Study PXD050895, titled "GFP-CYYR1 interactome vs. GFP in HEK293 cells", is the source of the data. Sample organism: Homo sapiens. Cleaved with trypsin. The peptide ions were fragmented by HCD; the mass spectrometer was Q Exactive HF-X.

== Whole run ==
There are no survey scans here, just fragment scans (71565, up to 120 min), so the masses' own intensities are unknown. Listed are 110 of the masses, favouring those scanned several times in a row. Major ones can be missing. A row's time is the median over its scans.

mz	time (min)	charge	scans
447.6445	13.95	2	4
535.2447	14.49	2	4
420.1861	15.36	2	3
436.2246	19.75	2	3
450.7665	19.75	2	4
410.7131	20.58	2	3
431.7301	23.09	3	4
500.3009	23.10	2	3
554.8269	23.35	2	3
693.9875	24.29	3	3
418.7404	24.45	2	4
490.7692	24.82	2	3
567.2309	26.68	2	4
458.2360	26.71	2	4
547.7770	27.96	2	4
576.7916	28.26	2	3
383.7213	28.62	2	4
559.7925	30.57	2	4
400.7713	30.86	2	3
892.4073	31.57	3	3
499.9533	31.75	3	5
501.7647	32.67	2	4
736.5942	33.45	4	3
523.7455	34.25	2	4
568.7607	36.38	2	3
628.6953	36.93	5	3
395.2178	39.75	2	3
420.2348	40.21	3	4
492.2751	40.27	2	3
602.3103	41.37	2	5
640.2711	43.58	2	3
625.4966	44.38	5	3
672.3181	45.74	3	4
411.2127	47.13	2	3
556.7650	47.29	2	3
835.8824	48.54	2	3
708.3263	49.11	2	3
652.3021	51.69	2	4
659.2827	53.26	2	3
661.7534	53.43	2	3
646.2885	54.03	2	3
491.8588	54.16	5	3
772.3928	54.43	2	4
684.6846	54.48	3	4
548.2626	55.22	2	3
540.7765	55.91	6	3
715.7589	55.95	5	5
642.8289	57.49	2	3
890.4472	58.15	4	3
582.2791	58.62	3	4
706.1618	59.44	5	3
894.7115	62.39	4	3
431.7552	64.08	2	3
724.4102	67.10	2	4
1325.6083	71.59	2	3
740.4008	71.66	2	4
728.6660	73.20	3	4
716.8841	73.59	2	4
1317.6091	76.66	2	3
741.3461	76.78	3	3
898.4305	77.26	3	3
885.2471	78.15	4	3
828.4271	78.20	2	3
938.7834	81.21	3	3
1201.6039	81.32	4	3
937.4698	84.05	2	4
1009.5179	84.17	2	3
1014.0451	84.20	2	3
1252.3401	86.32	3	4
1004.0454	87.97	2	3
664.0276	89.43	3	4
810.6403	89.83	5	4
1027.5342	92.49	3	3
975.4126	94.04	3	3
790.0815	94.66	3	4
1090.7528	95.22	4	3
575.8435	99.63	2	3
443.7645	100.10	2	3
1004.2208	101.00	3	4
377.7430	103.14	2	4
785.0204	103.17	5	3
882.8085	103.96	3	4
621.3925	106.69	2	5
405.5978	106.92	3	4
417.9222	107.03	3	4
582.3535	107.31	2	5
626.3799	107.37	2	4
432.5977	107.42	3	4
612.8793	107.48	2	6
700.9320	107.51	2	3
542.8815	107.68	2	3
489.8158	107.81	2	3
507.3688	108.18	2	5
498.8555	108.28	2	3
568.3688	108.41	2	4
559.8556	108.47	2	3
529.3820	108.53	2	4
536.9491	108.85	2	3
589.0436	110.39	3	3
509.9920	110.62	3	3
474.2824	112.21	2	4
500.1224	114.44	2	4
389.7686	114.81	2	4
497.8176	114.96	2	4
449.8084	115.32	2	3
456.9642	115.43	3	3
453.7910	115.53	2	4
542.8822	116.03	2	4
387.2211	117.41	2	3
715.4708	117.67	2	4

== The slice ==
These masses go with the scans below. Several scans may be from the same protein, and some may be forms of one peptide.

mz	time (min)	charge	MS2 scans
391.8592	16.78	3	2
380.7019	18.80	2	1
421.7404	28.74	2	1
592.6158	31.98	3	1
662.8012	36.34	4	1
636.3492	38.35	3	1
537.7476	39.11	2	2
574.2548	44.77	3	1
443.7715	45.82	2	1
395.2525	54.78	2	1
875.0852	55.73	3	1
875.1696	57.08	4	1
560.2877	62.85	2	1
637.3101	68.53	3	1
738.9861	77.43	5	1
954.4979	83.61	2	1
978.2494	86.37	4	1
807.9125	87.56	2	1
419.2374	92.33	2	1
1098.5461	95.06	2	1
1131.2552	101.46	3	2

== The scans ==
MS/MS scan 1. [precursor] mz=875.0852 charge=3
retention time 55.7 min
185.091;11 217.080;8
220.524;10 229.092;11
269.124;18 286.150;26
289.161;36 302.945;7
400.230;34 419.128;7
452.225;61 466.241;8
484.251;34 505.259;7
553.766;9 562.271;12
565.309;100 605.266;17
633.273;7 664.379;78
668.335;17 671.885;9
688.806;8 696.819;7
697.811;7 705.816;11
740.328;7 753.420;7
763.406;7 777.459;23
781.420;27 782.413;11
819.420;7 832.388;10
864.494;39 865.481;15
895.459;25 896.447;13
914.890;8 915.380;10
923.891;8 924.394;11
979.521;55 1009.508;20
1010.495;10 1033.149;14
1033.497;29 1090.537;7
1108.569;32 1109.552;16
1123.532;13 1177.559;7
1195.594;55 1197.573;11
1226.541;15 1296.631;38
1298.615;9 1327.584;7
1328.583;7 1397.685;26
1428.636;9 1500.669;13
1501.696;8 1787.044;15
Peaks accounted for: 185.091 = PS internal; 217.080 = SE internal; 229.092 = NN internal; 269.124 = b2-NH3; 286.150 = b2; 289.161 = y2; 452.225 = y3; 466.241 = b4-H2O; 484.251 = b4; 505.259 = b9++; 553.766 = b10-NH3++; 562.271 = b10++; 565.309 = y4; 605.266 = b11-NH3++; 664.379 = y5; 668.335 = b6; 705.816 = b13-H2O++; 753.420 = a7; 763.406 = b7-H2O; 777.459 = y6; 781.420 = b7; 864.494 = y7; 895.459 = b8; 914.890 = b17-H2O++; 915.380 = b17-NH3++; 923.891 = b17++; 924.394 = b17++ M+1; 979.521 = y8; 1009.508 = b9; 1090.537 = y9-H2O; 1108.569 = y9; 1123.532 = b10; 1195.594 = y10; 1226.541 = b11; 1296.631 = y11; 1327.584 = b12; 1328.583 = b12 M+1; 1397.685 = y12; 1428.636 = b13
Sequence: ERPTPSLNNNCTTSEDSLVLYNR (firm)

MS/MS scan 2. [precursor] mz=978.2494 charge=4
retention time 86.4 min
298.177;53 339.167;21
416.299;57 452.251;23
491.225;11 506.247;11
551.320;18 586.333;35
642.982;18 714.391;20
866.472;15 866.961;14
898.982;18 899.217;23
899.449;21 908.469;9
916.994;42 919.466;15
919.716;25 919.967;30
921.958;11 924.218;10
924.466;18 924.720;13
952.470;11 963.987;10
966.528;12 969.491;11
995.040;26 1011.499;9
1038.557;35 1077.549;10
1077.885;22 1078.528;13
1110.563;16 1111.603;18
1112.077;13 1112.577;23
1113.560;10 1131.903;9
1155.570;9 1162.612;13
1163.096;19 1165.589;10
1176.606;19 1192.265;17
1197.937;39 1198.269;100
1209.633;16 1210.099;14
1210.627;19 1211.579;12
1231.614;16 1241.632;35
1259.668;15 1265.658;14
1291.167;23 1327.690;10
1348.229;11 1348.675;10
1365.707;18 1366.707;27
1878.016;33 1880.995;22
Peaks accounted for: none
Sequence: no confident match

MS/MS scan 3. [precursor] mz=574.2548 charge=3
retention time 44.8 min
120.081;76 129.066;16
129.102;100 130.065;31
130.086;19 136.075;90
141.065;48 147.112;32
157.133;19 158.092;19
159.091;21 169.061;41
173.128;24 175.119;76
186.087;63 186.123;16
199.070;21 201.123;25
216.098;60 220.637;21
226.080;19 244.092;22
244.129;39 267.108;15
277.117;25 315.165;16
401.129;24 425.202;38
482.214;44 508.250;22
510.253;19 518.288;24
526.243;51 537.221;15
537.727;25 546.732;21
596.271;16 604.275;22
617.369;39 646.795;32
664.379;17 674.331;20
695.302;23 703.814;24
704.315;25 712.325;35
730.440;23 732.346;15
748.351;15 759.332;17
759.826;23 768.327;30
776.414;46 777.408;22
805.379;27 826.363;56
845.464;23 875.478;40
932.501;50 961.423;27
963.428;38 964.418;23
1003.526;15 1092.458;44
Peaks accounted for: 120.081 = immonium F; 158.092 = a2; 159.091 = immonium W; 169.061 = b2-NH3; 173.128 = TV-CO internal; 175.119 = y1; 186.087 = b2; 201.123 = TV internal; 216.098 = NT internal; 226.080 = NE-H2O internal; 244.092 = NE internal; 267.108 = EH internal; 315.165 = NTV internal; 425.202 = y3; 482.214 = y7++; 526.243 = y4; 537.727 = y8-H2O++; 546.732 = y8++; 596.271 = y9++; 646.795 = y10++; 695.302 = y5-NH3; 703.814 = y11++; 704.315 = y11++ M+1; 712.325 = y5; 759.332 = y12-H2O++; 759.826 = y12-NH3++; 768.327 = y12++; 826.363 = y6; 963.428 = y7; 1092.458 = y8
Sequence: ANENTVEHNWTFCR (firm)

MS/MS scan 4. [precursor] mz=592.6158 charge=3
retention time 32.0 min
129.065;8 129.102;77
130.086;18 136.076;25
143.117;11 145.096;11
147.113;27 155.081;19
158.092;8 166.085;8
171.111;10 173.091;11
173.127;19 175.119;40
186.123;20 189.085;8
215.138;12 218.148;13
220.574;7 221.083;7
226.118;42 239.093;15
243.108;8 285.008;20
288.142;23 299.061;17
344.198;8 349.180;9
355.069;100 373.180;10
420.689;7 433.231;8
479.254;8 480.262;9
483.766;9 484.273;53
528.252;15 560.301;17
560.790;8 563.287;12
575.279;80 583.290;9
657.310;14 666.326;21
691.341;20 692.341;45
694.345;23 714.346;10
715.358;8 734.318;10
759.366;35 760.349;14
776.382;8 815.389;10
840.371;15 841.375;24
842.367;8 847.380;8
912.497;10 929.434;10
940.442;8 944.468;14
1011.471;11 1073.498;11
Peaks accounted for: 158.092 = y1-NH3; 166.085 = y3-H2O++; 175.119 = y1; 189.085 = a2; 288.142 = y5++; 349.180 = y3; 373.180 = b3; 528.252 = b10-H2O++; 575.279 = y5; 714.346 = b6; 760.349 = y7; 815.389 = b7; 847.380 = y8; 929.434 = b8; 1073.498 = b10
Sequence: DTRPPFTNSGQPESSR (firm)

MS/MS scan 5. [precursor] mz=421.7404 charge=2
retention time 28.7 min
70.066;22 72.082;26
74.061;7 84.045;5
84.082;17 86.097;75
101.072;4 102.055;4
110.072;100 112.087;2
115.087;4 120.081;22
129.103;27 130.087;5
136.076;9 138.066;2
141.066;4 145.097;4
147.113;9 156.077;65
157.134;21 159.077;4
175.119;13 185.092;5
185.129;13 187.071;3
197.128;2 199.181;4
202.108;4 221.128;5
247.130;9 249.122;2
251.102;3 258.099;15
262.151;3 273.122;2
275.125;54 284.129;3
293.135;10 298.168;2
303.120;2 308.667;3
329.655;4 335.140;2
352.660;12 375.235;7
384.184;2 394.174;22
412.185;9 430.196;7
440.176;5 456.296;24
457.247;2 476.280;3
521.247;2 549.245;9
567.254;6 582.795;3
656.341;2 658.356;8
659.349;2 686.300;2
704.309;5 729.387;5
Peaks accounted for: 70.066 = immonium P; 86.097 = immonium L/I; 112.087 = immonium R-NH3; 157.134 = a2; 175.119 = y1; 185.129 = b2; 456.296 = y4; 658.356 = y6; 729.387 = y7
Sequence: LASDPALR (good)

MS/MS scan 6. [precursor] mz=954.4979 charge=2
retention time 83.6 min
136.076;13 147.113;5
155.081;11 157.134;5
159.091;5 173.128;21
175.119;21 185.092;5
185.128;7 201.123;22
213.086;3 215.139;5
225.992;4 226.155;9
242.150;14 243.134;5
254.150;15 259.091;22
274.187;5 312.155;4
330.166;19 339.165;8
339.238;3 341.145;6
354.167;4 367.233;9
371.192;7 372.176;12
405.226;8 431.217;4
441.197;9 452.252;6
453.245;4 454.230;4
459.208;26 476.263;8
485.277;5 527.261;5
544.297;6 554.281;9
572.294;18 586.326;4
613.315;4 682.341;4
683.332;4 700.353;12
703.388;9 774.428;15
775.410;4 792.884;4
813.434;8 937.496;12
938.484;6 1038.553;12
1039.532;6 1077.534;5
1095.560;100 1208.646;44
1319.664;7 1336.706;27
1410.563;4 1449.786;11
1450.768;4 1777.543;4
Peaks accounted for: 136.076 = immonium Y; 157.134 = IA-CO internal; 173.128 = a2; 175.119 = y1; 185.128 = IA internal; 201.123 = b2; 215.139 = LE-CO internal; 242.150 = LQ internal; 243.134 = LE internal; 259.091 = EE internal; 274.187 = y2; 312.155 = b3-H2O; 330.166 = b3; 354.167 = LEE-H2O internal; 371.192 = ELQ internal; 372.176 = LEE internal; 405.226 = y3; 431.217 = a4; 441.197 = b4-H2O; 459.208 = b4; 476.263 = y4; 544.297 = a5; 554.281 = b5-H2O; 572.294 = b5; 682.341 = b6-H2O; 683.332 = b6-NH3; 700.353 = b6; 703.388 = y6; 774.428 = y7; 813.434 = b7; 937.496 = y8; 1095.560 = y10; 1208.646 = y11; 1336.706 = y12; 1449.786 = y13
Sequence: SLEELQIGTYANIAMVR (firm)

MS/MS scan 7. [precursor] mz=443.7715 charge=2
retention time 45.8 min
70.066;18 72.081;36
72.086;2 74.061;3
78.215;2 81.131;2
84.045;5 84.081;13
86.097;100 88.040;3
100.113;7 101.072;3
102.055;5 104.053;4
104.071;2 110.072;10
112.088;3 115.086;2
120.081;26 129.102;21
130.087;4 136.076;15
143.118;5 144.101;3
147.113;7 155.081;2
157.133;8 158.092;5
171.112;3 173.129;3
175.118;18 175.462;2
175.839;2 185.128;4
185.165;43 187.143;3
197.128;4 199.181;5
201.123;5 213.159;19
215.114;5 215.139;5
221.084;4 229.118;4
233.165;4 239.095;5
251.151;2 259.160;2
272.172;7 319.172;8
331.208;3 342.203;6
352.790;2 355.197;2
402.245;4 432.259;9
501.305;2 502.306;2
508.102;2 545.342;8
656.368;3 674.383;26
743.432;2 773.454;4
Peaks accounted for: 72.081 = immonium V; 84.045 = immonium E-H2O; 86.097 = immonium L/I; 102.055 = immonium E; 112.088 = immonium R-NH3; 143.118 = IG-CO internal; 158.092 = y1-NH3; 171.112 = IG internal; 175.118 = y1; 185.165 = a2; 201.123 = VE-CO internal; 213.159 = b2; 229.118 = VE internal; 319.172 = y3; 342.203 = b3; 432.259 = y4; 545.342 = y5; 656.368 = y6-H2O; 674.383 = y6; 773.454 = y7
Sequence: LVEIIGSR (firm)

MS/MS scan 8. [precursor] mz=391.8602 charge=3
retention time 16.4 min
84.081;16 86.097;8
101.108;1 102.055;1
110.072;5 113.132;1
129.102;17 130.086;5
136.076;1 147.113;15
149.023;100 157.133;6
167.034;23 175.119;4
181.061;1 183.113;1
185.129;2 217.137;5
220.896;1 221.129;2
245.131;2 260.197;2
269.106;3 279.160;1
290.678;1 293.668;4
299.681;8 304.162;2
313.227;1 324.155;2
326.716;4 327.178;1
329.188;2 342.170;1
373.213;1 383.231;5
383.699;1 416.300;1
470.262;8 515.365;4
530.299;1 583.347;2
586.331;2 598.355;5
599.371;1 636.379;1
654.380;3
Peaks accounted for: 84.081 = immonium K-NH3; 101.108 = immonium K; 102.055 = immonium E; 110.072 = immonium H; 175.119 = y1; 221.129 = a2; 304.162 = y2
Sequence: TFHGPSKDER (tentative)

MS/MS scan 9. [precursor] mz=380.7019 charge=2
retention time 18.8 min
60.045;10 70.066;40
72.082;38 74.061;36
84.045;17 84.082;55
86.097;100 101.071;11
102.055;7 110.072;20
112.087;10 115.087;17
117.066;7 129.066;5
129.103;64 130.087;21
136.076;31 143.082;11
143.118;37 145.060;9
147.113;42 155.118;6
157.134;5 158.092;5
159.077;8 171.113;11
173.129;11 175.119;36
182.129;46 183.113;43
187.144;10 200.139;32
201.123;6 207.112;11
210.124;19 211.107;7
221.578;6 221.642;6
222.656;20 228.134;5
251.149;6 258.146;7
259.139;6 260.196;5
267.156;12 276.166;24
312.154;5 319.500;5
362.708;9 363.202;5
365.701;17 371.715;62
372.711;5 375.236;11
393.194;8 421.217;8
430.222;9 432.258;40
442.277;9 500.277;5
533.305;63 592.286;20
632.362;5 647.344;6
Peaks accounted for: 60.045 = a1; 70.066 = immonium P; 86.097 = immonium L/I; 112.087 = immonium R-NH3; 117.066 = a2; 145.060 = b2; 158.092 = y1-NH3; 175.119 = y1; 221.642 = y4++; 442.277 = y4
Sequence: SGSSPGLR (good)

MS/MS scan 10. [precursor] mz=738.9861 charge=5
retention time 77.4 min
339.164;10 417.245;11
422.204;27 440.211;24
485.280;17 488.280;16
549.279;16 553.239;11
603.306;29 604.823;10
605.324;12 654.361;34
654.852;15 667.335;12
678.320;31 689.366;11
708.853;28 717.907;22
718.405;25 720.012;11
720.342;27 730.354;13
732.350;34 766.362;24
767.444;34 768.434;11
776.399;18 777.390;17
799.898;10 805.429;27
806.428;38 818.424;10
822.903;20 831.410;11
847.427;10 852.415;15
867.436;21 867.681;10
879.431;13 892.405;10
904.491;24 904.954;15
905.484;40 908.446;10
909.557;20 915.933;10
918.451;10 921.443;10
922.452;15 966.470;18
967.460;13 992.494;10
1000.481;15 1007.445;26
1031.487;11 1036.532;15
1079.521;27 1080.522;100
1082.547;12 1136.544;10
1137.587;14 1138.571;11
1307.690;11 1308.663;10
Peaks accounted for: 417.245 = y3; 488.280 = y4; 603.306 = y5; 708.853 = y13++; 717.907 = b13++; 718.405 = b13++ M+1; 720.012 = y19+++; 732.350 = y6; 766.362 = y14++; 767.444 = b14++; 822.903 = y15++; 831.410 = y7; 915.933 = y16++; 918.451 = y8; 966.470 = y17++; 1079.521 = y19++; 1080.522 = y29+++
Sequence: IIPKPEFPRADGIVPETWIDGPKDTSVEDALER (good)

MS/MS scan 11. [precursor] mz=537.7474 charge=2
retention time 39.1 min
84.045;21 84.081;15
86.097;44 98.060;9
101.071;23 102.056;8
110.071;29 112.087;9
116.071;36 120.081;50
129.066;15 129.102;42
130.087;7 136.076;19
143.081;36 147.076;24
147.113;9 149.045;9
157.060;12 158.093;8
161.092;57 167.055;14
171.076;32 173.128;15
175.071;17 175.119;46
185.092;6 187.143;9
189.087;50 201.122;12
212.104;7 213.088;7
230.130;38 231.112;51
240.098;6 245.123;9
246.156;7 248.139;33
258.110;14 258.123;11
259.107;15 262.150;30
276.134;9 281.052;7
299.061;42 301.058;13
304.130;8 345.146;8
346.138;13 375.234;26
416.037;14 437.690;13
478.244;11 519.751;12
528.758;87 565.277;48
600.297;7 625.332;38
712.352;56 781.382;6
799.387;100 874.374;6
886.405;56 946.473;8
Peaks accounted for: 86.097 = immonium L/I; 112.087 = immonium R-NH3; 120.081 = immonium F; 147.076 = SS-CO internal; 157.060 = SS-H2O internal; 158.093 = y1-NH3; 161.092 = a2; 171.076 = b2-H2O; 173.128 = LS-CO internal; 175.071 = SS internal; 175.119 = y1; 189.087 = b2; 201.122 = LS internal; 245.123 = y2-NH3; 258.110 = b3-H2O; 262.150 = y2; 304.130 = SCL internal; 375.234 = y3; 478.244 = y4; 565.277 = y5; 712.352 = y6; 886.405 = y8
Sequence: STSSFSCLSR (firm)

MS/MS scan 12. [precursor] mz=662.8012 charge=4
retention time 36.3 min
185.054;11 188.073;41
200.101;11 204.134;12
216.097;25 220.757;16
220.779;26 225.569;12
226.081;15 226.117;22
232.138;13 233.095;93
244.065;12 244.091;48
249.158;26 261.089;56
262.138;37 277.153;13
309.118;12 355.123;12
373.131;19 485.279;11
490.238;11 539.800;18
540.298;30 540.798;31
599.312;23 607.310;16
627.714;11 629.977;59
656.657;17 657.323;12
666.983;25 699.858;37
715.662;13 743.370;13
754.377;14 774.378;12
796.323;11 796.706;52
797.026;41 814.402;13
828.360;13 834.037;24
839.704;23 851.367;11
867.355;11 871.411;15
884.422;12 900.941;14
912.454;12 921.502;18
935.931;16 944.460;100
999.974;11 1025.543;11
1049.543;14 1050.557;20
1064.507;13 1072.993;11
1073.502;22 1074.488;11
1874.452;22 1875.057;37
Peaks accounted for: 233.095 = a2; 261.089 = b2; 262.138 = y2; 355.123 = ENE-H2O internal; 373.131 = ENE internal; 629.977 = y16+++; 715.662 = y18+++; 754.377 = PQDERK internal; 774.378 = y13++; 796.706 = y20+++; 839.704 = y21+++; 935.931 = y16-NH3++; 944.460 = y16++; 999.974 = y17-NH3++; 1064.507 = y18-NH3++; 1072.993 = y18++; 1073.502 = y18++ M+1
Sequence: MENEEQPQDERKPEVTCTLEDK (good)

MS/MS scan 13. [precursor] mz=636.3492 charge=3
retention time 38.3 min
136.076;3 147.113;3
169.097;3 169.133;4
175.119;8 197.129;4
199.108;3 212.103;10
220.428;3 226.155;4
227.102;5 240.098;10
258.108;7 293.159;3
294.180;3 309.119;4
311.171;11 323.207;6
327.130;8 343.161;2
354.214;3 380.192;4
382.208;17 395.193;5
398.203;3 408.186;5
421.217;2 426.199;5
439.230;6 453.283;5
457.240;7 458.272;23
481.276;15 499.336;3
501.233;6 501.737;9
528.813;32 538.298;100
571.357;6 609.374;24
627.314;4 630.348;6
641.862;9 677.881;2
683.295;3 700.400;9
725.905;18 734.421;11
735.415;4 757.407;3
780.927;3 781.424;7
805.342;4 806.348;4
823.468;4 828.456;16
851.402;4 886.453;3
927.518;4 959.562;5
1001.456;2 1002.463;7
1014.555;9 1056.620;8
Peaks accounted for: 136.076 = immonium Y; 175.119 = y1; 311.171 = b3-H2O; 323.207 = PPK internal; 354.214 = KQP internal; 395.193 = PAPE internal; 439.230 = b4-H2O; 457.240 = b4; 528.813 = y9++; 630.348 = precursor-H2O+++; 641.862 = y11++; 725.905 = y13++; 734.421 = y6; 780.927 = y14-H2O++; 781.424 = y14-NH3++; 959.562 = y8; 1056.620 = y9
Sequence: EAKQPAPEPPKPYSLVR (good)

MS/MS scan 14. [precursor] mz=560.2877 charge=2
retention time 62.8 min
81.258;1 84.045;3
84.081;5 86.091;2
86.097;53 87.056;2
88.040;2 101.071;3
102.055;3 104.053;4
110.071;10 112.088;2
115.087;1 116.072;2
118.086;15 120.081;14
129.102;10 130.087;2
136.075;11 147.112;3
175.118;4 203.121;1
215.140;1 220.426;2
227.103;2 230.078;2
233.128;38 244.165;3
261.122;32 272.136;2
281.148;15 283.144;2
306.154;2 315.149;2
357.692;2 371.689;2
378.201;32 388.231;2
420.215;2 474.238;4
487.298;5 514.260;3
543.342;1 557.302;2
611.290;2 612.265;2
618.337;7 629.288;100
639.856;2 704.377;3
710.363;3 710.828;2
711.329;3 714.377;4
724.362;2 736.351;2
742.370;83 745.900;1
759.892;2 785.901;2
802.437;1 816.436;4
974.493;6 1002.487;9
Peaks accounted for: 84.045 = immonium E-H2O; 86.097 = immonium L/I; 88.040 = immonium D; 102.055 = immonium E; 112.088 = immonium R-NH3; 118.086 = y1; 136.075 = immonium Y; 233.128 = PY-CO internal; 261.122 = PY internal; 272.136 = b2; 281.148 = y2; 315.149 = b5++; 371.689 = b6++; 378.201 = y3; 420.215 = b7++; 514.260 = b4; 612.265 = b5-NH3; 629.288 = b5; 714.377 = a6; 724.362 = b6-H2O; 742.370 = b6; 974.493 = a8; 1002.487 = b8
Sequence: RDIEDIPYV (firm)

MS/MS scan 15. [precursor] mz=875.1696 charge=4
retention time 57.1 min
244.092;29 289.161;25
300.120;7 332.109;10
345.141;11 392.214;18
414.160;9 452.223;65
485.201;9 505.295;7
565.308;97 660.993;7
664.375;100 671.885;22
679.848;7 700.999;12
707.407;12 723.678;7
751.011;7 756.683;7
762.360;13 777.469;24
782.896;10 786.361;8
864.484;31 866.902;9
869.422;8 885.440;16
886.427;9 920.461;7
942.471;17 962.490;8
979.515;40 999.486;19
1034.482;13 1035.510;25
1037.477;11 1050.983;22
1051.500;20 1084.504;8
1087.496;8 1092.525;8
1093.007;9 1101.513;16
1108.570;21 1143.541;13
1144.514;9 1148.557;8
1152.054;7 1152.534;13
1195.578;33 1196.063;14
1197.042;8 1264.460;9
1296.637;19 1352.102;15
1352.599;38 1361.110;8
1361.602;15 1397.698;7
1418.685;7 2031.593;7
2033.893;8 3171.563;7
Compared with scan 1, the neutral mass is about 874.42 Da heavier. The peaks in common include scan 1's y5, y6, y7, y8, y9, y10, y11 and y12. Shifted by that mass, divided by the ion's charge: scan 1's b9++ to 942.471 (b17++ here), b10++ to 999.486 (b18++ here), b17++ to 1361.110 (b25++ here).
Peaks accounted for: 244.092 = b2; 289.161 = y2; 332.109 = SED internal; 345.141 = b3; 414.160 = b4-H2O; 452.223 = y3; 485.201 = b5-H2O; 565.308 = y4; 664.375 = y5; 679.848 = b12++; 700.999 = b19+++; 777.469 = y6; 864.484 = y7; 885.440 = b16++; 942.471 = b17++; 962.490 = y8-NH3; 979.515 = y8; 999.486 = b18++; 1050.983 = b19++; 1092.525 = b20-H2O++; 1093.007 = b20-NH3++; 1101.513 = b20++; 1108.570 = y9; 1143.541 = b10-NH3; 1152.054 = b21++; 1195.578 = y10; 1296.637 = y11; 1352.102 = b25-H2O++; 1352.599 = b25-NH3++; 1361.110 = b25++; 1361.602 = b25++ M+1; 1397.698 = y12
Sequence: NETSAPFKERPTPSLNNNCTTSEDSLVLYNR (firm)

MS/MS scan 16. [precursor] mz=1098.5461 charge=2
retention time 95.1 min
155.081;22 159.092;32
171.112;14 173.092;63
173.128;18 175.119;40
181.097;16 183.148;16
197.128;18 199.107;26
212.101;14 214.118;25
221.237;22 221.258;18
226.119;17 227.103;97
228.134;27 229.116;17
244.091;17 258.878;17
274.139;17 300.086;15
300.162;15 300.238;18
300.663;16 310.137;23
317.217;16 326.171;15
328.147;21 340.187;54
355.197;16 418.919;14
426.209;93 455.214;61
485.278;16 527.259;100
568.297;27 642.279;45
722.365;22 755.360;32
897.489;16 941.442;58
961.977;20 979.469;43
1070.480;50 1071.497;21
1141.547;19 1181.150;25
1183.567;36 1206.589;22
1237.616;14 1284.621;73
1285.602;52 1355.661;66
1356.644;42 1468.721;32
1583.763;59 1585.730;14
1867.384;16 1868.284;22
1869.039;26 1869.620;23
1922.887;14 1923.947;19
Peaks accounted for: none
Sequence: no peptide assigned

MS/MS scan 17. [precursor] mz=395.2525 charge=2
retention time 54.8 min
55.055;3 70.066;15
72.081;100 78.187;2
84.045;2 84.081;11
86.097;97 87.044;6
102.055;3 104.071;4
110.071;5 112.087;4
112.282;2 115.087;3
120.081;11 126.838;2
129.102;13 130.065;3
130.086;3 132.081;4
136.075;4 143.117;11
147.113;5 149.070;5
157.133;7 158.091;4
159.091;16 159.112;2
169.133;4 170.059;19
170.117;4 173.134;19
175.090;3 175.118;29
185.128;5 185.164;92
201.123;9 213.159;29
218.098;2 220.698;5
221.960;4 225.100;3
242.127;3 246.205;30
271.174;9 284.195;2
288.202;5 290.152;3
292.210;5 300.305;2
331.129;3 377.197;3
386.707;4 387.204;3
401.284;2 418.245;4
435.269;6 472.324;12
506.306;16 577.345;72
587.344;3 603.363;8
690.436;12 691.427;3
Peaks accounted for: 72.081 = immonium V; 86.097 = immonium L/I; 112.087 = immonium R-NH3; 120.081 = immonium F; 157.133 = LA-CO internal; 158.091 = y1-NH3; 175.118 = y1; 185.128 = LA internal; 185.164 = a2; 213.159 = b2; 271.174 = y2-NH3; 284.195 = b3; 288.202 = y2; 418.245 = y3-NH3; 435.269 = y3; 506.306 = y4; 577.345 = y5
Sequence: VLAAFLR (good)

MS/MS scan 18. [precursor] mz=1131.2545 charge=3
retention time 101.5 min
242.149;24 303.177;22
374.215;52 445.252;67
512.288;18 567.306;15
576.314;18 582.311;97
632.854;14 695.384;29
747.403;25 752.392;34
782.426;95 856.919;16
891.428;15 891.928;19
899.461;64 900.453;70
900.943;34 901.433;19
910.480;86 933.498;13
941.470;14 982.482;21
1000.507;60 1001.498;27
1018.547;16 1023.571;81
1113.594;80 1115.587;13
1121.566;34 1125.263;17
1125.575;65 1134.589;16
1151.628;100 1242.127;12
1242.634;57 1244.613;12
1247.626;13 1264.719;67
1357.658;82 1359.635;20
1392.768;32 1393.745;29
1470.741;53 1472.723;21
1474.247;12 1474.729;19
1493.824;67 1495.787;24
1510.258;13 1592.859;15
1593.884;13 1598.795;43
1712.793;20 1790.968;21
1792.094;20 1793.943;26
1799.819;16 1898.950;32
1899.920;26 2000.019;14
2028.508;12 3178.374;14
Peaks accounted for: 242.149 = LQ internal; 303.177 = y2; 374.215 = y3; 445.252 = y4; 512.288 = y9++; 567.306 = y10-H2O++; 576.314 = y10++; 582.311 = y5; 632.854 = y11++; 695.384 = y6; 747.403 = y13++; 752.392 = b6; 782.426 = y7; 856.919 = b14++; 891.428 = b15-H2O++; 891.928 = b15-NH3++; 899.461 = b7; 900.453 = b15++; 910.480 = y8; 941.470 = b16-NH3++; 982.482 = b8-H2O; 1000.507 = b8; 1023.571 = y9; 1113.594 = b9; 1125.263 = precursor-H2O+++; 1125.575 = precursor-NH3+++; 1134.589 = y10-NH3; 1151.628 = y10; 1242.634 = b10; 1264.719 = y11; 1357.658 = b11; 1392.768 = y12; 1470.741 = b12; 1474.247 = b25++; 1493.824 = y13; 1592.859 = y14; 1598.795 = b13; 1793.943 = y16; 1898.950 = b16; 2000.019 = b17
Sequence: [-17.0265]-QELRELFTIEDLQNSVTQLQLQSLHAAQR (firm)

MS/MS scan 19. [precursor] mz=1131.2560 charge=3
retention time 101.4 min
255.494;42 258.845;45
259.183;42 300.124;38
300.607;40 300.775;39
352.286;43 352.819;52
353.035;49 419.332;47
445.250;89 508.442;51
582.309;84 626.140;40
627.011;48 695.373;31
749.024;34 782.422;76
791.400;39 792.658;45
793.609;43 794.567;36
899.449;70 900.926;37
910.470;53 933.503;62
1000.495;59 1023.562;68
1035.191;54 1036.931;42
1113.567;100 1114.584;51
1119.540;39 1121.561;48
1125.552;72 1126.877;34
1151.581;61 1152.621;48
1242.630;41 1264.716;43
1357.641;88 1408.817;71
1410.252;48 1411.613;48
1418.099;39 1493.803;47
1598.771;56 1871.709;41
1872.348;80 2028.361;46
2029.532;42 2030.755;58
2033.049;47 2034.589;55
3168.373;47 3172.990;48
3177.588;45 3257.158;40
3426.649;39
The same precursor as scan 18 and at about the same time. Shared peaks include scan 18's b13, y4, y5, y7, y8, y9, y11 and y13.
Peaks accounted for: 445.250 = y4; 582.309 = y5; 782.422 = y7; 791.400 = b13-NH3++; 899.449 = b7; 910.470 = y8; 1000.495 = b8; 1023.562 = y9; 1113.567 = b9; 1242.630 = b10; 1264.716 = y11; 1357.641 = b11; 1493.803 = y13; 1598.771 = b13
Sequence: [-17.0265]-QELRELFTIEDLQNSVTQLQLQSLHAAQR (good)

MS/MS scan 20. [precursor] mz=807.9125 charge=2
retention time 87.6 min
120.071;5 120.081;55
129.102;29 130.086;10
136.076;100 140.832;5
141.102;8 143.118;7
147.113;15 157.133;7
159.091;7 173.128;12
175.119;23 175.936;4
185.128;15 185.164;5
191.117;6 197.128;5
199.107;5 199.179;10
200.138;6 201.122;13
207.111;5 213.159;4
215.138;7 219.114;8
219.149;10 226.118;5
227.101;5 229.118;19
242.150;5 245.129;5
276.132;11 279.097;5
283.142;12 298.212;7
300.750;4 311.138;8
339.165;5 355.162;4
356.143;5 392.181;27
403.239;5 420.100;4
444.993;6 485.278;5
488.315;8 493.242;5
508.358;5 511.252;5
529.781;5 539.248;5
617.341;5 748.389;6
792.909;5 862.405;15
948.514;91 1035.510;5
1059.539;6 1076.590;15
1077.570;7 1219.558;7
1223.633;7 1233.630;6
Peaks accounted for: 120.081 = immonium F; 136.076 = immonium Y; 175.119 = y1; 201.122 = a2; 226.118 = QP internal; 229.118 = b2; 276.132 = FQ internal; 279.097 = DY internal; 283.142 = YF-CO internal; 311.138 = YF internal; 392.181 = b3; 488.315 = y4; 511.252 = a4; 529.781 = y9-H2O++; 539.248 = b4; 948.514 = y8; 1059.539 = y9-NH3; 1223.633 = y10
Sequence: LDYFQPSFESLIR (firm)

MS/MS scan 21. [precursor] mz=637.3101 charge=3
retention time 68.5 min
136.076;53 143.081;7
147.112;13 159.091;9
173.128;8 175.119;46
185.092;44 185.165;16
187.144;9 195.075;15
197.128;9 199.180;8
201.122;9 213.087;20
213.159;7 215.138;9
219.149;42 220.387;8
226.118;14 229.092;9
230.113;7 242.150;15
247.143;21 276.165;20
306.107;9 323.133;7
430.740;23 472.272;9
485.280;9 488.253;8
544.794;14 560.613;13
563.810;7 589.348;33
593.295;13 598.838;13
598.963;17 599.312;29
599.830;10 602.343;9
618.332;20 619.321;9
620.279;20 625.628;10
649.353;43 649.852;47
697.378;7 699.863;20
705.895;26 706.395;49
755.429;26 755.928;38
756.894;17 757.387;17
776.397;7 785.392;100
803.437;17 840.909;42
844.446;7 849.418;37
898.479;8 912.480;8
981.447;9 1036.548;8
Peaks accounted for: 136.076 = immonium Y; 175.119 = y1; 185.092 = a2; 195.075 = b2-H2O; 213.087 = b2; 226.118 = PQ internal; 323.133 = b3-H2O; 430.740 = y7++; 488.253 = y8++; 544.794 = y9++; 589.348 = y5; 618.332 = y10++; 699.863 = y11++; 756.894 = y12++; 776.397 = y13-H2O++; 785.392 = y13++; 840.909 = y14-NH3++; 849.418 = y14++
Sequence: DPQGNYFIDRDGPLFR (firm)

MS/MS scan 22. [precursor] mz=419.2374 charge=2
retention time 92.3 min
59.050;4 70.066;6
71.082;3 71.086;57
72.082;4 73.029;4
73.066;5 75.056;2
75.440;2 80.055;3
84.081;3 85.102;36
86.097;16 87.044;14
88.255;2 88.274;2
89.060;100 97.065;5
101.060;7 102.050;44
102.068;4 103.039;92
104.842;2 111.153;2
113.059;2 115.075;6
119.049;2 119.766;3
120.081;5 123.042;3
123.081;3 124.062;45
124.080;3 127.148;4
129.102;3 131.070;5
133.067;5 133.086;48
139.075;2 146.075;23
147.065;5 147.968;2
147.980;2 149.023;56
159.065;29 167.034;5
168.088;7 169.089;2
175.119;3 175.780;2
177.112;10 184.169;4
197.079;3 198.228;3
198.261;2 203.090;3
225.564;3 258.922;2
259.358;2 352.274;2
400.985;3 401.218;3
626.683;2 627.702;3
Peaks accounted for: none
Sequence: unassigned

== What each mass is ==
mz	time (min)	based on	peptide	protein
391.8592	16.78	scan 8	TFHGPSKDER (uncertain)	ERCC6L, if the peptide is right
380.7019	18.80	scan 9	SGSSPGLR	SRRM2
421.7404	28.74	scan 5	LASDPALR	BCL2L12
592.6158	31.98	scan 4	DTRPPFTNSGQPESSR	NHSL1
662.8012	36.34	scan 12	MENEEQPQDERKPEVTCTLEDK	TCEAL4
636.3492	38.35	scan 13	EAKQPAPEPPKPYSLVR	SRRM2
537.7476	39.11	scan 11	STSSFSCLSR	KRT2 (or a close relative), a contaminant
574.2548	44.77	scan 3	ANENTVEHNWTFCR	KCTD6
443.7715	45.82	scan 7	LVEIIGSR	ECHDC1
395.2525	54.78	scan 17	VLAAFLR	BCL2L12 (or a close relative)
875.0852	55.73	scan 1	ERPTPSLNNNCTTSEDSLVLYNR	EPRS1
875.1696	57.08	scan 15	NETSAPFKERPTPSLNNNCTTSEDSLVLYNR	EPRS1
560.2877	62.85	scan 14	RDIEDIPYV	TCEAL4
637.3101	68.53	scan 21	DPQGNYFIDRDGPLFR	KCTD6
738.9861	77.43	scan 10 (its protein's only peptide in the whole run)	IIPKPEFPRADGIVPETWIDGPKDTSVEDALER	MRPL24 (rests on one peptide)
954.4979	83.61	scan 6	SLEELQIGTYANIAMVR	PRKAG1
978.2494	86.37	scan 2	unknown	-
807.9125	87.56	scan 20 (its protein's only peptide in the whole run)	LDYFQPSFESLIR	BIN3 (rests on one peptide)
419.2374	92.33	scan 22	unknown	-
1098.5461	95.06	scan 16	unknown	-
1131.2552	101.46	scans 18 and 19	[-17.0265]-QELRELFTIEDLQNSVTQLQLQSLHAAQR	ERCC6L

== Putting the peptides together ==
- Scans 1 and 15: 2 peptides of Bifunctional glutamate/proline--tRNA ligase (EPRS1, P07814). These scans cover residues 726-756 of its 1512 residues.
- Scans 3 and 21: 2 peptides of BTB/POZ domain-containing protein KCTD6 (KCTD6, Q8NC69). These scans cover residues 51-66 and 217-230 of its 237 residues.
- Scans 5 and 17: 2 peptides of Bcl-2-like protein 12 (BCL2L12, Q9HB09). These scans cover residues 16-22 and 144-151 of its 250 residues. 1 of the peptides could also come from a close relative.
- Scans 9 and 13: 2 peptides of Serine/arginine repetitive matrix protein 2 (SRRM2, Q9UQ35). These scans cover residues 159-175 and 1441-1448 of its 2752 residues.
- Scans 12 and 14: 2 peptides of Transcription elongation factor A protein-like 4 (TCEAL4, Q96EI5). These scans cover residues 18-39 and 207-215 of its 215 residues.